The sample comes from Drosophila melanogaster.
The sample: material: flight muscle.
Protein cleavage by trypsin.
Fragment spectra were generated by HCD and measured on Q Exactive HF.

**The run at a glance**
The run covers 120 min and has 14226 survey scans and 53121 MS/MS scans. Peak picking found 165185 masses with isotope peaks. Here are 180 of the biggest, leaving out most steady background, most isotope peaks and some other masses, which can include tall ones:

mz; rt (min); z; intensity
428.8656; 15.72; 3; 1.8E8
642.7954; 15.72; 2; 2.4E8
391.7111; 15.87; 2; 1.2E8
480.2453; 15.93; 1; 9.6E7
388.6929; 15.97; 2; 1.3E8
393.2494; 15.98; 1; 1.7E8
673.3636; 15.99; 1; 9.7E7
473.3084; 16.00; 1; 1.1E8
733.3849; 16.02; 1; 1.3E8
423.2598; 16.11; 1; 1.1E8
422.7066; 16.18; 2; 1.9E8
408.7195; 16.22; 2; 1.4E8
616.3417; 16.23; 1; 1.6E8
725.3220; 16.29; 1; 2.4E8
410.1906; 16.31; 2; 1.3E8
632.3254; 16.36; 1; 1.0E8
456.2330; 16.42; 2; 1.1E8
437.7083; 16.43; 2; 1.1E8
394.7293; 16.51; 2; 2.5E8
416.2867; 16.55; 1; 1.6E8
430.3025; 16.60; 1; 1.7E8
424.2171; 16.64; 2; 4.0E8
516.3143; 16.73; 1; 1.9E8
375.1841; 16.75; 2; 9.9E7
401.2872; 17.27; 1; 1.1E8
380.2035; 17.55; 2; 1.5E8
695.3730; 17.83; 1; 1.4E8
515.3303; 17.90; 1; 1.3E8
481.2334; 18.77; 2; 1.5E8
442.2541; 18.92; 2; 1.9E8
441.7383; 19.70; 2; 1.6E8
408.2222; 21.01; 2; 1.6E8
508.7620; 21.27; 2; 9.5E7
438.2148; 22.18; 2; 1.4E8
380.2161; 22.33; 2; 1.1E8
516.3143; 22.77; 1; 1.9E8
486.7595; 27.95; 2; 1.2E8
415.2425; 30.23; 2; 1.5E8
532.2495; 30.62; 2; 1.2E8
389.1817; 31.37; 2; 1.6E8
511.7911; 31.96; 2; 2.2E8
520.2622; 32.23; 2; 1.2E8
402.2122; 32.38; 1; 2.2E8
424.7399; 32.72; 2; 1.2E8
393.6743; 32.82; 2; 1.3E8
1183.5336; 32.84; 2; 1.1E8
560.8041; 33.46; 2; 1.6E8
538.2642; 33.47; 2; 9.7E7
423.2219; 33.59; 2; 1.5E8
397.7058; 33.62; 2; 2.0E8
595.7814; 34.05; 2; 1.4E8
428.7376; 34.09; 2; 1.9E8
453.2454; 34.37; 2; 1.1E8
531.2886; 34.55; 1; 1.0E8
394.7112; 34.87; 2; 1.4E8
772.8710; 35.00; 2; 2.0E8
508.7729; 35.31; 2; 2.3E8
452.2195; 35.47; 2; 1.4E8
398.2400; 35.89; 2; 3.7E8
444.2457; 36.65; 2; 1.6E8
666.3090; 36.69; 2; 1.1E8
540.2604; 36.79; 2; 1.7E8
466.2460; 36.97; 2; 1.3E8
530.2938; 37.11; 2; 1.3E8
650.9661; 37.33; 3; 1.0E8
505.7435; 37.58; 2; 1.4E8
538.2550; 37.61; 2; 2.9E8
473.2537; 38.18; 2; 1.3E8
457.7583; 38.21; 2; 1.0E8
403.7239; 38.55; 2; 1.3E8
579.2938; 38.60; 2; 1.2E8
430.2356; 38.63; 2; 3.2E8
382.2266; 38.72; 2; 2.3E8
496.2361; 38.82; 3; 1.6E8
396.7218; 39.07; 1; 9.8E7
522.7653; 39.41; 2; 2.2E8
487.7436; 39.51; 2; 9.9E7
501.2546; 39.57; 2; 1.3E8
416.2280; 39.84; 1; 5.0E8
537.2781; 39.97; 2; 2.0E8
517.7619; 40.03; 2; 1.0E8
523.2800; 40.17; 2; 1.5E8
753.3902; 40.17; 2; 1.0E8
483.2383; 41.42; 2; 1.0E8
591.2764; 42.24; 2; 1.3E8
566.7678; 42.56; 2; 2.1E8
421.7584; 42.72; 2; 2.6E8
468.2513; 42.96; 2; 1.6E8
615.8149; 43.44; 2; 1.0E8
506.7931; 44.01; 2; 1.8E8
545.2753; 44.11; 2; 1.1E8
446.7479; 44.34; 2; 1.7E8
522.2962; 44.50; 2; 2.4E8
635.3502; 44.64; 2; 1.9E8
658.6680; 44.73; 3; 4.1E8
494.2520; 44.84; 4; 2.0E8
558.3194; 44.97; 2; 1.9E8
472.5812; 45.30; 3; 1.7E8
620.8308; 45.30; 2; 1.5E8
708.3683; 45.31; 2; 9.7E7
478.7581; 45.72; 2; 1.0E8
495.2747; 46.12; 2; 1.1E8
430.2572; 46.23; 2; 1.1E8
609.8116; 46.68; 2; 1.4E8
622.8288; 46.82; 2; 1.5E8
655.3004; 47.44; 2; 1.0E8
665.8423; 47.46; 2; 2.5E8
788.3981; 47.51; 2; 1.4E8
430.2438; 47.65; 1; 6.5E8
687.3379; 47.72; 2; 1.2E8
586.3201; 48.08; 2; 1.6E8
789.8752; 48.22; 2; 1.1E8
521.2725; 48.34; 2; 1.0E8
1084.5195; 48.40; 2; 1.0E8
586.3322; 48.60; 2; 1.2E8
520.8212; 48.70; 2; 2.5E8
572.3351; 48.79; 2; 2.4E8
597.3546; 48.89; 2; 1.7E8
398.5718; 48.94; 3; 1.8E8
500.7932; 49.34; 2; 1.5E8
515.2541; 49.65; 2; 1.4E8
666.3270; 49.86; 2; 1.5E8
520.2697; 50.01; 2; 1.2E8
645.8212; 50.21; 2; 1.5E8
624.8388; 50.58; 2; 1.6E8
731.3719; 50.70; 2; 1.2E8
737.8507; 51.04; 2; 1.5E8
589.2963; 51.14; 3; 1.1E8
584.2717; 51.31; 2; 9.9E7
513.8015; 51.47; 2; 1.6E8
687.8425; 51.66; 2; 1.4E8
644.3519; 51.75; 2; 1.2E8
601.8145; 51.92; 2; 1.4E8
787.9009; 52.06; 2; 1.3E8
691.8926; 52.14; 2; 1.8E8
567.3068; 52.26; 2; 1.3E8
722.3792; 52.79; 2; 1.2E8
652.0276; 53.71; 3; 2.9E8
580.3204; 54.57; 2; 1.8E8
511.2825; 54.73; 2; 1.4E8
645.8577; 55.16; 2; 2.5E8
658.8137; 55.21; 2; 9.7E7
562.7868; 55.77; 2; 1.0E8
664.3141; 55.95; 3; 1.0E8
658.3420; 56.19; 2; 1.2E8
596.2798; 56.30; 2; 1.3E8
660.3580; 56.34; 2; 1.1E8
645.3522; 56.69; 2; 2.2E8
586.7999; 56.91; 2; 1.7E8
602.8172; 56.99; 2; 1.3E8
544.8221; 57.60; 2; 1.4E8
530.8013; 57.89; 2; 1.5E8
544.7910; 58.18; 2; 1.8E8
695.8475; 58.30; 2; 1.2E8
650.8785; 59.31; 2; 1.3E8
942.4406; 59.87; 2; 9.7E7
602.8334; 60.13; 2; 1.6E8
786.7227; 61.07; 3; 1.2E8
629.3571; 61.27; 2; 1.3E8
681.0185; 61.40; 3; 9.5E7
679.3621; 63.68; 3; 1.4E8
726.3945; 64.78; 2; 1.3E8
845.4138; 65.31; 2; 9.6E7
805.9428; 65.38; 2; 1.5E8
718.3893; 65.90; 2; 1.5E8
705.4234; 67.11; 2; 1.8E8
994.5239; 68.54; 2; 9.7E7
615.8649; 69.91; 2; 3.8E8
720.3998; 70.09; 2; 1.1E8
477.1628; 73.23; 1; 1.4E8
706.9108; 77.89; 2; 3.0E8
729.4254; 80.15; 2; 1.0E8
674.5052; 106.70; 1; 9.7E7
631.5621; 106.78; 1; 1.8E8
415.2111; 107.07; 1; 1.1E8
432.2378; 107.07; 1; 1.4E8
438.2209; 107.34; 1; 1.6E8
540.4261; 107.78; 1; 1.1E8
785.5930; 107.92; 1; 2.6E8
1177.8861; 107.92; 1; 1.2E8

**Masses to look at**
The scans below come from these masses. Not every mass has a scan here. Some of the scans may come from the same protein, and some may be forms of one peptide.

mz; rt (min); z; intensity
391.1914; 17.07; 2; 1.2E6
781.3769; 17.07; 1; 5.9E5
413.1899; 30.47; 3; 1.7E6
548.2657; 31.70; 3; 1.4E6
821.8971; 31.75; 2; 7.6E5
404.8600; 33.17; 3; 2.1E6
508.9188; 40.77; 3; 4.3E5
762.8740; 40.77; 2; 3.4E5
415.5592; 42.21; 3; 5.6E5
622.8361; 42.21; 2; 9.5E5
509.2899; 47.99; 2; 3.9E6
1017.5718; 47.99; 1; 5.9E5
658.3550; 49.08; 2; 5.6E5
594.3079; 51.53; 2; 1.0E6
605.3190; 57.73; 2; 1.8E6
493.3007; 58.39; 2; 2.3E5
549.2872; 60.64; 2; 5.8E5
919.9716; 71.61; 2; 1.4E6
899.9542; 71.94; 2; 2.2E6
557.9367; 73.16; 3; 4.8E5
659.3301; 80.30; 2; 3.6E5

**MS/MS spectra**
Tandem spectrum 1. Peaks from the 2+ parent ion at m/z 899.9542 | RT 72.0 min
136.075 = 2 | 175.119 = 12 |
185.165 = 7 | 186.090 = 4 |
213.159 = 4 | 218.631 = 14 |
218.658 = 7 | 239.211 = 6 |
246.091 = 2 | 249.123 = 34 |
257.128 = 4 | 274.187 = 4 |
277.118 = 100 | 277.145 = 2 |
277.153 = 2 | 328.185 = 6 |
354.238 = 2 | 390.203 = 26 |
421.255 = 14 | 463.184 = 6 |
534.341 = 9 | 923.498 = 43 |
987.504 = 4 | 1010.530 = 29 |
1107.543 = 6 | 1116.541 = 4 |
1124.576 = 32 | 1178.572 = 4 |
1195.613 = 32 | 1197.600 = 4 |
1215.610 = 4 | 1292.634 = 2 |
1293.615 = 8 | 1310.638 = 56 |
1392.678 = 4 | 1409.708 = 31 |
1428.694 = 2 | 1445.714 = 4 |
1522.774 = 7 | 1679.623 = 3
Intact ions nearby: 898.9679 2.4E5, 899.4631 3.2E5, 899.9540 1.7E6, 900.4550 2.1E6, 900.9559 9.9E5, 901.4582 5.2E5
Labelled peaks: 136.075 -> Y immonium; 175.119 -> y1; 185.165 -> int. IV-CO; 213.159 -> int. IV; 249.123 -> a2; 274.187 -> y2; 277.118 -> b2; 328.185 -> int. IVD; 390.203 -> b3; 421.255 -> y3; 534.341 -> y4; 923.498 -> y7; 1010.530 -> y8; 1107.543 -> y9-NH3; 1124.576 -> y9; 1195.613 -> y10; 1292.634 -> y11-H2O; 1293.615 -> y11-NH3; 1310.638 -> y11; 1392.678 -> y12-NH3; 1409.708 -> y12
Top hit: FEIVDANSPYEIFVR - very strong, 99%
From: a variant or close relative of RE37929p (nyo, Q8IGS2)

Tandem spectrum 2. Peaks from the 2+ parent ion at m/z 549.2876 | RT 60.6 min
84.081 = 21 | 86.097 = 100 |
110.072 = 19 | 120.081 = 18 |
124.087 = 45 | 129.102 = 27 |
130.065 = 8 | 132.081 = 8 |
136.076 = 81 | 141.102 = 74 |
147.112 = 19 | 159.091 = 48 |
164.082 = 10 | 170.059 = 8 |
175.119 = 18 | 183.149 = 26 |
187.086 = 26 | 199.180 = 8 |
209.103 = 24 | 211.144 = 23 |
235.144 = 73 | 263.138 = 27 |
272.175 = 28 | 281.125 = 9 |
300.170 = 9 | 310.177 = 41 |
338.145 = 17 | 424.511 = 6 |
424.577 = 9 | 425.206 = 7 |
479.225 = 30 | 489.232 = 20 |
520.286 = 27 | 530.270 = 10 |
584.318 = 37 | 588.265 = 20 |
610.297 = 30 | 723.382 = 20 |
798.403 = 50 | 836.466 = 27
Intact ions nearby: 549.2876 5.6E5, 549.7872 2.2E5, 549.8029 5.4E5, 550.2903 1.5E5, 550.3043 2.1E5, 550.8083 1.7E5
Labelled peaks: 84.081 -> K-NH3 immonium; 86.097 -> L/I immonium; 129.102 -> y1-H2O; 136.076 -> Y immonium; 147.112 -> y1; 159.091 -> W immonium; 272.175 -> a2; 300.170 -> b2; 310.177 -> y2; 425.206 -> y3; 489.232 -> int. PIYD; 588.265 -> y4; 798.403 -> y6
Top hit: LWPIYDYK - very strong, 99%
From: Purple acid phosphatase (Dmel\CG1637, Q9VZ58)

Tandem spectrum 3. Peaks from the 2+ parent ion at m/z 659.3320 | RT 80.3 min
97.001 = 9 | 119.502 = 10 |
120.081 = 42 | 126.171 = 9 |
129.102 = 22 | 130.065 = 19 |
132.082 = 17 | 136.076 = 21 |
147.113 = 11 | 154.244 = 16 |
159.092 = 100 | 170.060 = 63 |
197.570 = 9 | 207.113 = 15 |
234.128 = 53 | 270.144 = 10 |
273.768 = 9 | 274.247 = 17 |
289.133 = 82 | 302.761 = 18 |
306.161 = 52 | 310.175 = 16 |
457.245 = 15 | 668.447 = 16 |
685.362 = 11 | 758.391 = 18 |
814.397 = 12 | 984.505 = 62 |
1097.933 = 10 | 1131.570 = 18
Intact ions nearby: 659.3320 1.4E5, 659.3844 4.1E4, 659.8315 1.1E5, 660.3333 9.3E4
Labelled peaks: 120.081 -> F immonium; 129.102 -> y1-H2O; 136.076 -> Y immonium; 147.113 -> y1; 159.092 -> W immonium; 306.161 -> a2; 310.175 -> y2; 457.245 -> y3; 685.362 -> y5; 814.397 -> y6; 984.505 -> y8; 1131.570 -> y9
Top hit: WFGLEDLFYK - very strong, 99%
From: Purple acid phosphatase (Dmel\CG1637, Q9VZ58)

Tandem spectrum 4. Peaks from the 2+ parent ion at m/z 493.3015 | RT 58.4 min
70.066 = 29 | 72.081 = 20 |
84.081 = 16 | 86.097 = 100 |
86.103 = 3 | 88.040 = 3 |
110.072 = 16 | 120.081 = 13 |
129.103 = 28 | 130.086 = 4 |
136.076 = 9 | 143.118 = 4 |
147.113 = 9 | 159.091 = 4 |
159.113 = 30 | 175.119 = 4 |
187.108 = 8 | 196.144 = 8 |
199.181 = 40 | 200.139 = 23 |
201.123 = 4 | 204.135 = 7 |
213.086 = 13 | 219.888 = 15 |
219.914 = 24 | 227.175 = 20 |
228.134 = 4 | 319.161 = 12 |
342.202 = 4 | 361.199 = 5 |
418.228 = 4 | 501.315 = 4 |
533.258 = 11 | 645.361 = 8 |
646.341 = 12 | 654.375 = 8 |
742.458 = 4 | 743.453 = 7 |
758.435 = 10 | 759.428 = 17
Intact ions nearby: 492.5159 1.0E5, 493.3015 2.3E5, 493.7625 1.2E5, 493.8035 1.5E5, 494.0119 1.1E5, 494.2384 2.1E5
Labelled peaks: 72.081 -> V immonium; 84.081 -> K-NH3 immonium; 86.097 -> L/I immonium; 88.040 -> D immonium; 129.103 -> y1-H2O; 130.086 -> y1-NH3; 147.113 -> y1; 187.108 -> y2-NH3; 199.181 -> a2; 204.135 -> y2; 227.175 -> b2; 319.161 -> y3; 342.202 -> int. LID; 418.228 -> y4; 533.258 -> y5; 646.341 -> y6; 759.428 -> y7
Top hit: LLLIDVDGK - very strong, 99%
From: GH04176p (Sip1, Q7K5M6)

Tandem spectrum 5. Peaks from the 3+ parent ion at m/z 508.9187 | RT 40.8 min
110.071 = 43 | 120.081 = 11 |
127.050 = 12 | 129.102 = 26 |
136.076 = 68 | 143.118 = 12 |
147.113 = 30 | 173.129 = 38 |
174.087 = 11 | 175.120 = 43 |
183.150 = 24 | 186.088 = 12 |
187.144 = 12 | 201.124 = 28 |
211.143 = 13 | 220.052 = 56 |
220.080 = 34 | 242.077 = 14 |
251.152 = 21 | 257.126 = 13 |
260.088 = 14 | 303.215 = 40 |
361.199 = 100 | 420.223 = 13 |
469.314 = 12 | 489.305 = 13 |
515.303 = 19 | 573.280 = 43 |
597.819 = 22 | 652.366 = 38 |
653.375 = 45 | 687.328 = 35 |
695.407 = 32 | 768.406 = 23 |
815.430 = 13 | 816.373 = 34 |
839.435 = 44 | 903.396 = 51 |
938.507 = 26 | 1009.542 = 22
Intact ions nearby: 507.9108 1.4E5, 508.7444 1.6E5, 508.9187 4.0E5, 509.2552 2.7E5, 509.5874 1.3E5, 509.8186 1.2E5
Labelled peaks: 110.071 -> H immonium; 127.050 -> b2-H2O; 175.120 -> y1; 242.077 -> b3-H2O; 257.126 -> int. AGQ; 260.088 -> b3; 420.223 -> y7(2+); 597.819 -> y11(2+); 653.375 -> y5; 768.406 -> y6; 839.435 -> y7; 938.507 -> y8; 1009.542 -> y9
Top hit: GSDAGQAVADHELVR - very strong, 99%
From: 10-formyltetrahydrofolate dehydrogenase (CG8665, Q6NNU7)

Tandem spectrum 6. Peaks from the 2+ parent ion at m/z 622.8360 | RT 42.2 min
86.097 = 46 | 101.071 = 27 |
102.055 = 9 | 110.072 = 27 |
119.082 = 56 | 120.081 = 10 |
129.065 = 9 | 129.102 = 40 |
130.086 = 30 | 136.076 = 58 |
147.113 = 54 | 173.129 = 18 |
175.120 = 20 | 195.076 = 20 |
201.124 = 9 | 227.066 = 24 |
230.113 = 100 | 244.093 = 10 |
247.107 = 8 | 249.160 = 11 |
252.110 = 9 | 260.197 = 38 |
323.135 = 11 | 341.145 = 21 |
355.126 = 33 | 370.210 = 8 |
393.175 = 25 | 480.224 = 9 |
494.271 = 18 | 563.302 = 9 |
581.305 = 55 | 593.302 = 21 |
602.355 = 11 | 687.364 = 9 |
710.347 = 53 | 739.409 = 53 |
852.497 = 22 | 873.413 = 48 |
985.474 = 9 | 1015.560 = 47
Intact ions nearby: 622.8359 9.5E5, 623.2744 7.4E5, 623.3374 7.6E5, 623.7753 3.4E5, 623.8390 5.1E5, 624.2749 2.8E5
Labelled peaks: 86.097 -> L/I immonium; 101.071 -> Q immonium; 102.055 -> E immonium; 110.072 -> H immonium; 129.102 -> y1-H2O; 130.086 -> y1-NH3; 136.076 -> Y immonium; 147.113 -> y1; 230.113 -> b2; 252.110 -> int. HN; 260.197 -> y2; 370.210 -> y6(2+); 393.175 -> b3; 480.224 -> int. HNVE; 563.302 -> y9-H2O(2+); 602.355 -> y5; 739.409 -> y6; 852.497 -> y7; 985.474 -> b8; 1015.560 -> y8
Top hit: TQYIHNVELK - very strong, 99%
From: Purple acid phosphatase (Dmel\CG1637, Q9VZ58)
Apparently also in the isolation window: EDQYESTFAR, 2+, precursor 623.27. Ions: 175.120 -> y1; 494.271 -> y4; 581.305 -> y5; 710.347 -> y6; 873.413 -> y7

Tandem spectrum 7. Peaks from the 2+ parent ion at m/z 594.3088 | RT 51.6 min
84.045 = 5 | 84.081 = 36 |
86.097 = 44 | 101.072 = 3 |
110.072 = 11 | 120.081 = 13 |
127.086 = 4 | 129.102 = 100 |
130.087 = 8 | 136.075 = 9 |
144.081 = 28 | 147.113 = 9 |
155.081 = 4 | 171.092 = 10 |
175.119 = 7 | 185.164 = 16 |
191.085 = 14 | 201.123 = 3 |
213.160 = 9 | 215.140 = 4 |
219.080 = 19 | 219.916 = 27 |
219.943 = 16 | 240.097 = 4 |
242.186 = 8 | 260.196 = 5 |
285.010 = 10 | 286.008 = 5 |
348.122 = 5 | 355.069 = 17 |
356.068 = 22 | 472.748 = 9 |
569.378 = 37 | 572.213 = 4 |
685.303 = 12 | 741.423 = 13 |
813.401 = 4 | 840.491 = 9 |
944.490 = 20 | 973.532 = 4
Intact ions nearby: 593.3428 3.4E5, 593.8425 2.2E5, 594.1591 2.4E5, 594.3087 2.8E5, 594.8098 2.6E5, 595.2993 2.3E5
Labelled peaks: 84.045 -> E-H2O immonium; 86.097 -> L/I immonium; 155.081 -> b2-CH4SO; 175.119 -> y1; 191.085 -> a2; 219.080 -> b2; 348.122 -> b3; 569.378 -> y5; 741.423 -> y7; 840.491 -> y8
Top hit: M[+15.9949]AEVGDPLALR - moderate, 80%
From: RE37929p (nyo, Q8IGS2), if the peptide is right

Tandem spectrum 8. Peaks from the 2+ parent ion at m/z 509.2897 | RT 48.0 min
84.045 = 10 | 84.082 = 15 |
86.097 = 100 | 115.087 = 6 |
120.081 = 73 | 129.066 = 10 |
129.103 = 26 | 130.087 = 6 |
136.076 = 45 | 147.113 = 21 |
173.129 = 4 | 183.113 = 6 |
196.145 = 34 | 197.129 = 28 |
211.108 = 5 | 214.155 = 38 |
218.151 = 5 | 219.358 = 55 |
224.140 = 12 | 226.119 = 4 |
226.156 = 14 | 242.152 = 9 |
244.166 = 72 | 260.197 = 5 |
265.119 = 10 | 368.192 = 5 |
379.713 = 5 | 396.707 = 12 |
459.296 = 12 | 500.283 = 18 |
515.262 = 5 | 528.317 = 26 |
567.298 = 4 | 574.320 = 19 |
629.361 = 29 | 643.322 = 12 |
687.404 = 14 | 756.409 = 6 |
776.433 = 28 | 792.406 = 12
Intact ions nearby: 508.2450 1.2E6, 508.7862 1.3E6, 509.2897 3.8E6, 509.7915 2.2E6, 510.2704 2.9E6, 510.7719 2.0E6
Labelled peaks: 84.045 -> Q-NH3 immonium; 84.082 -> K-NH3 immonium; 86.097 -> L/I immonium; 120.081 -> F immonium; 129.103 -> y1-H2O; 130.087 -> y1-NH3; 147.113 -> y1; 214.155 -> a2; 224.140 -> b2-H2O; 226.156 -> y2-H2O; 242.152 -> b2; 244.166 -> y2; 379.713 -> y8-H2O(2+); 500.283 -> parent-H2O(2+); 528.317 -> y6; 629.361 -> y7; 643.322 -> b7-H2O; 756.409 -> b8-H2O; 776.433 -> y8
Top hit: QIFTGGGLPK - very strong, 99%
From: Small ribosomal subunit protein mS29 (mRpS29, Q9W253)

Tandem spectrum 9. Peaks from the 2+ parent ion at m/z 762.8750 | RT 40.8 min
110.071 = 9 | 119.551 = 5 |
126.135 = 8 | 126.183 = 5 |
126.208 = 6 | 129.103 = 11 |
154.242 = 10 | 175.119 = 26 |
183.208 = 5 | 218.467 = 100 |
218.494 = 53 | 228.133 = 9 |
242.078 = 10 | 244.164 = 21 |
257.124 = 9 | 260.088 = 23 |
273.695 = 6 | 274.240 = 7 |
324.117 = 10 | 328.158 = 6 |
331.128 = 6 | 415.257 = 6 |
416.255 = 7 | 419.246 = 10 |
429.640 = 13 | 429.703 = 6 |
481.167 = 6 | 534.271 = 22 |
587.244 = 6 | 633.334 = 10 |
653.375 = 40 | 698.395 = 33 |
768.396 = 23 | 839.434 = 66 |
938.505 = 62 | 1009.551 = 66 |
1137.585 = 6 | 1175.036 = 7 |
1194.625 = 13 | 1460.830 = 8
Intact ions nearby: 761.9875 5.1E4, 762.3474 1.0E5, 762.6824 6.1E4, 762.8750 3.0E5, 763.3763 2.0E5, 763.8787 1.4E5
Same neutral mass as scan 5, in a different charge state and at about the same time. Shared peaks include scan 5's b3, y1, y5, y6, y7, y8 and y9.
Labelled peaks: 110.071 -> H immonium; 175.119 -> y1; 242.078 -> b3-H2O; 257.124 -> int. AGQ; 260.088 -> b3; 331.128 -> b4; 587.244 -> b7; 633.334 -> y12(2+); 653.375 -> y5; 768.396 -> y6; 839.434 -> y7; 938.505 -> y8; 1009.551 -> y9; 1194.625 -> y11
Top hit: GSDAGQAVADHELVR - very strong, 99%
From: 10-formyltetrahydrofolate dehydrogenase (CG8665, Q6NNU7)

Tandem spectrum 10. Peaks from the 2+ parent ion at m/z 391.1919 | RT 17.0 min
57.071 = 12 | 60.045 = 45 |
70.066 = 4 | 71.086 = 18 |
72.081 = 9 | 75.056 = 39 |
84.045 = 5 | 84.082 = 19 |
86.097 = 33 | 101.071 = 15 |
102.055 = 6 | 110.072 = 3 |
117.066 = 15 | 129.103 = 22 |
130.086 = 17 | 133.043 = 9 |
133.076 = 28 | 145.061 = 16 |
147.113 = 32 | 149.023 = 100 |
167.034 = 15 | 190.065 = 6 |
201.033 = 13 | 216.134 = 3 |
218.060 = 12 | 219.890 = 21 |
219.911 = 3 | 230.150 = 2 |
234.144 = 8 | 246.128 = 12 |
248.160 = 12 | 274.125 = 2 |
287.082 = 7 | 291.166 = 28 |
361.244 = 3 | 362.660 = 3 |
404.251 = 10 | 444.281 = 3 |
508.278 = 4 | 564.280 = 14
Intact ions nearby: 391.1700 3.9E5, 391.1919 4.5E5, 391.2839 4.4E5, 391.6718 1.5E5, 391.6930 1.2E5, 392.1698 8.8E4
Labelled peaks: 60.045 -> a1; 84.045 -> E-H2O immonium; 84.082 -> K-NH3 immonium; 86.097 -> L/I immonium; 102.055 -> E immonium; 117.066 -> a2; 129.103 -> y1-H2O; 130.086 -> y1-NH3; 145.061 -> b2; 147.113 -> y1; 230.150 -> y2-H2O; 246.128 -> y4-NH3(2+); 248.160 -> y2; 361.244 -> y3; 444.281 -> y4-CH4SO; 508.278 -> y4
Top hit: SGEM[+15.9949]ITK - very strong, 99%
From: RE37929p (nyo, Q8IGS2)

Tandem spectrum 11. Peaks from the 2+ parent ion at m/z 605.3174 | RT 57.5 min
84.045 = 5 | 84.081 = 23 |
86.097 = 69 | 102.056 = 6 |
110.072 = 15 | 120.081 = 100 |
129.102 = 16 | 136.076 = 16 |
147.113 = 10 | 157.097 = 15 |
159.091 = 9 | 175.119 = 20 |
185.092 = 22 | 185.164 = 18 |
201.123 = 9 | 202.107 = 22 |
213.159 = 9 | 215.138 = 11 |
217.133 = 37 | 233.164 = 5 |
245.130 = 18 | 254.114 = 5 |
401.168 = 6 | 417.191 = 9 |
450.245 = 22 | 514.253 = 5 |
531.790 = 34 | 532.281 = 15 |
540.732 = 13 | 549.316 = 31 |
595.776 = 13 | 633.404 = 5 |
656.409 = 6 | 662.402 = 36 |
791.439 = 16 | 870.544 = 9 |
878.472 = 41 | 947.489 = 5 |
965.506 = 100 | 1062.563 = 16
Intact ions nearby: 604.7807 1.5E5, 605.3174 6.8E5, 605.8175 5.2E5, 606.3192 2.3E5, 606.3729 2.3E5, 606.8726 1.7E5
Labelled peaks: 84.045 -> E-H2O immonium; 86.097 -> L/I immonium; 102.056 -> E immonium; 120.081 -> F immonium; 157.097 -> int. PS-CO; 175.119 -> y1; 185.092 -> int. PS; 185.164 -> int. LV-CO; 213.159 -> int. LV; 217.133 -> a2; 245.130 -> b2; 401.168 -> int. PSSE; 450.245 -> y3; 514.253 -> int. PSSEL; 531.790 -> y9(2+); 532.281 -> y4-NH3; 549.316 -> y4; 662.402 -> y5; 791.439 -> y6; 878.472 -> y7; 947.489 -> y8-H2O; 965.506 -> y8; 1062.563 -> y9
Top hit: FPSSELVQFR - very strong, 99%
From: a variant or close relative of RE37929p (nyo, Q8IGS2)

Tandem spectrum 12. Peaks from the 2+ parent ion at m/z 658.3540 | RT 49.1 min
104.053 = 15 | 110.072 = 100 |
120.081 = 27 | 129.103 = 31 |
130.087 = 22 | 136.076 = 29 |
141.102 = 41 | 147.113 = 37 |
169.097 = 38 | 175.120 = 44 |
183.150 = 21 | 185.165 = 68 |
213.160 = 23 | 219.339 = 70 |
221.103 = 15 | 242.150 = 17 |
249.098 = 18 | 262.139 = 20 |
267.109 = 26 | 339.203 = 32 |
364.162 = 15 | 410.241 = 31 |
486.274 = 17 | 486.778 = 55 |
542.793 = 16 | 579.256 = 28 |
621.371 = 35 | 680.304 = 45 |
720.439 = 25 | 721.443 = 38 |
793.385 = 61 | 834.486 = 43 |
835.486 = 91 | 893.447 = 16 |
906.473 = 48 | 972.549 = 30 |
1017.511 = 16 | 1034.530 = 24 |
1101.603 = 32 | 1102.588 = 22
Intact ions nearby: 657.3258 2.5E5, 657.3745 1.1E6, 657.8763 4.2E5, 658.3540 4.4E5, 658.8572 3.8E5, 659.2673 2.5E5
Labelled peaks: 129.103 -> y1-H2O; 130.087 -> y1-NH3; 141.102 -> a2; 147.113 -> y1; 169.097 -> b2; 339.203 -> int. PIQ; 364.162 -> y3; 410.241 -> b4; 579.256 -> y6; 680.304 -> y7; 793.385 -> y8; 906.473 -> y9; 1017.511 -> y10-NH3; 1034.530 -> y10
Top hit: APIQIITGSAGC[+57.0215]K - very strong, 99%
From: Purple acid phosphatase (Dmel\CG1637, Q9VZ58)

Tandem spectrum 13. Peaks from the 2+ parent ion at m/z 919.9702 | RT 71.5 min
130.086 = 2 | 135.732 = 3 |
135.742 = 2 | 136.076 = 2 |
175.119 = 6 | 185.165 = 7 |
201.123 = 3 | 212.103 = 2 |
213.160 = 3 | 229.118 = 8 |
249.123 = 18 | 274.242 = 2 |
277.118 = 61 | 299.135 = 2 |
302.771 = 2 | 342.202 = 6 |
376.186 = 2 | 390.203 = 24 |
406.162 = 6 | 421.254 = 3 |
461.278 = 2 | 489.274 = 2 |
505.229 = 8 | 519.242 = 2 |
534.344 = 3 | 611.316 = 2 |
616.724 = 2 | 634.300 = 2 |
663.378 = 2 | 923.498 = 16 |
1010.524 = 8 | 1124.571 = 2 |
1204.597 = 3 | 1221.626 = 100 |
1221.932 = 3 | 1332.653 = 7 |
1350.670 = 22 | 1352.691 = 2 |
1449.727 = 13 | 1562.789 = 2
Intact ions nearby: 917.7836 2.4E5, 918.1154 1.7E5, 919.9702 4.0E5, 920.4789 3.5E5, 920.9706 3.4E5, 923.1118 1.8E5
Labelled peaks: 136.076 -> Y immonium; 175.119 -> y1; 185.165 -> int. IV-CO; 201.123 -> int. VE-CO; 212.103 -> int. PN; 213.160 -> int. IV; 229.118 -> int. VE; 249.123 -> a2; 277.118 -> b2; 299.135 -> int. PNS; 342.202 -> int. EIV; 390.203 -> b3; 421.254 -> y3; 461.278 -> a4; 489.274 -> b4; 534.344 -> y4; 611.316 -> y10(2+); 663.378 -> y5; 923.498 -> y7; 1010.524 -> y8; 1124.571 -> y9; 1204.597 -> y10-NH3; 1221.626 -> y10; 1332.653 -> y11-H2O; 1350.670 -> y11; 1449.727 -> y12
Top hit: FEIVEPNSPYEIFVR - very strong, 99%
From: RE37929p (nyo, Q8IGS2)

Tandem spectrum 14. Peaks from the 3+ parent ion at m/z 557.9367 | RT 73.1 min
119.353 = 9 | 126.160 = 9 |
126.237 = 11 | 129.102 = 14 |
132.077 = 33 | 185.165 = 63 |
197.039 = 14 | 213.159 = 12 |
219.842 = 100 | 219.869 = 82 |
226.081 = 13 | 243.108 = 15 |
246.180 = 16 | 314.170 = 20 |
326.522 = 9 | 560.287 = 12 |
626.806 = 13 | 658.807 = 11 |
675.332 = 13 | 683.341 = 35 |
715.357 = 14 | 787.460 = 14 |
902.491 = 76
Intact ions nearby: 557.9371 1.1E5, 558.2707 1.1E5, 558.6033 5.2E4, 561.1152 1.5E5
Labelled peaks: 129.102 -> y1-H2O; 226.081 -> b3-NH3; 243.108 -> b3; 658.807 -> y12(2+); 683.341 -> b14(2+); 715.357 -> y13(2+)
Top hit: NGALANGHAKPNGYC[+57.0215]K - weak, 60%
From: Elongation of very long chain fatty acids protein (BcDNA:GH22993, A0A0B4KF65), if the peptide is right

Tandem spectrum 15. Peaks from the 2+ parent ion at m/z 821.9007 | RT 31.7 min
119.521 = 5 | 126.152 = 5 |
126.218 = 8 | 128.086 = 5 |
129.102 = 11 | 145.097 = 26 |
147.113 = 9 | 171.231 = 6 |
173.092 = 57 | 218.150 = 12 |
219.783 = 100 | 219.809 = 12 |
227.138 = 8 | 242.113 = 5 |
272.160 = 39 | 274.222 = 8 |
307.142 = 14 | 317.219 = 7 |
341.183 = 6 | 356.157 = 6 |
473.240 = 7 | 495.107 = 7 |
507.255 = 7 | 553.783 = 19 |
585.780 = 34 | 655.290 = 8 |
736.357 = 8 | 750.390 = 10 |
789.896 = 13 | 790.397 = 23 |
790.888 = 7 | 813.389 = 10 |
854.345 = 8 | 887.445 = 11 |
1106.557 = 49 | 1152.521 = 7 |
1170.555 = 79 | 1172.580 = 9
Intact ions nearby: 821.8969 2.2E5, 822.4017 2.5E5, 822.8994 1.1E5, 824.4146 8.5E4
Labelled peaks: 129.102 -> y1-H2O; 145.097 -> a2; 147.113 -> y1; 173.092 -> b2; 218.150 -> y2; 272.160 -> b3; 317.219 -> y3; 341.183 -> b4-H2O; 356.157 -> int. SNPG; 473.240 -> b5; 553.783 -> y11-CH4SO(2+); 585.780 -> y11(2+); 655.290 -> b13-NH3(2+); 750.390 -> y7; 789.896 -> parent-CH4SO(2+); 790.397 -> parent-CH4SO(2+)+i; 813.389 -> parent-NH3(2+); 887.445 -> y8; 1106.557 -> y11-CH4SO; 1170.555 -> y11
Top hit: TAVSNPGEHSAM[+15.9949]QVAK - very strong, 99%
From: Small ribosomal subunit protein mS29 (mRpS29, Q9W253)

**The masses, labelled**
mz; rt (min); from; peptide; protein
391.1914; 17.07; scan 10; SGEM[+15.9949]ITK; nyo
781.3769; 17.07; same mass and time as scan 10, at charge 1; SGEM[+15.9949]ITK; nyo
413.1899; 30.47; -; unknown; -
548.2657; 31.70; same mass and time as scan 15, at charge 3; TAVSNPGEHSAM[+15.9949]QVAK; mRpS29
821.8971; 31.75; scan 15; TAVSNPGEHSAM[+15.9949]QVAK; mRpS29
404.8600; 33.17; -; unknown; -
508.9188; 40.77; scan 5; GSDAGQAVADHELVR; 10-formyltetrahydrofolate dehydrogenase (Q6NNU7)
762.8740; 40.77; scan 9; GSDAGQAVADHELVR; 10-formyltetrahydrofolate dehydrogenase (Q6NNU7)
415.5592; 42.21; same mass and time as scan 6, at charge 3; TQYIHNVELK; Purple acid phosphatase (Q9VZ58)
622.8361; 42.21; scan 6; TQYIHNVELK; Purple acid phosphatase (Q9VZ58)
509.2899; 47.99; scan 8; QIFTGGGLPK; mRpS29
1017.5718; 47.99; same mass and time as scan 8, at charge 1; QIFTGGGLPK; mRpS29
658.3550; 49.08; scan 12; APIQIITGSAGC[+57.0215]K; Purple acid phosphatase (Q9VZ58)
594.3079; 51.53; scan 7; M[+15.9949]AEVGDPLALR (uncertain); nyo, if the peptide is right
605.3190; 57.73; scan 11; FPSSELVQFR; a variant or close relative of nyo
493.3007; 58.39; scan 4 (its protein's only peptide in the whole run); LLLIDVDGK; Sip1 (rests on one peptide)
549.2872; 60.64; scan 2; LWPIYDYK; Purple acid phosphatase (Q9VZ58)
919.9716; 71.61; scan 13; FEIVEPNSPYEIFVR; nyo
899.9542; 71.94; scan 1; FEIVDANSPYEIFVR; a variant or close relative of nyo
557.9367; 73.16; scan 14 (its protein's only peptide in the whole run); NGALANGHAKPNGYC[+57.0215]K (uncertain); Elongation of very long chain fatty acids protein (A0A0B4KF65), if the peptide is right (rests on one peptide)
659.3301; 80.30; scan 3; WFGLEDLFYK; Purple acid phosphatase (Q9VZ58)

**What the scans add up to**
- Scans 1, 10, 11 and 13: 4 peptides of RE37929p (nyo, Q8IGS2) or of its close relatives. Scan 7 may belong here too.
- Scans 2, 3, 6 and 12: 4 peptides of Purple acid phosphatase (Dmel\CG1637, Q9VZ58). These scans cover residues 97-106, 325-334, 351-358 and 373-385 of its 450 residues.
- Scans 8 and 15: 2 peptides of Small ribosomal subunit protein mS29 (mRpS29, Q9W253). These scans cover residues 44-59 and 70-79 of its 392 residues.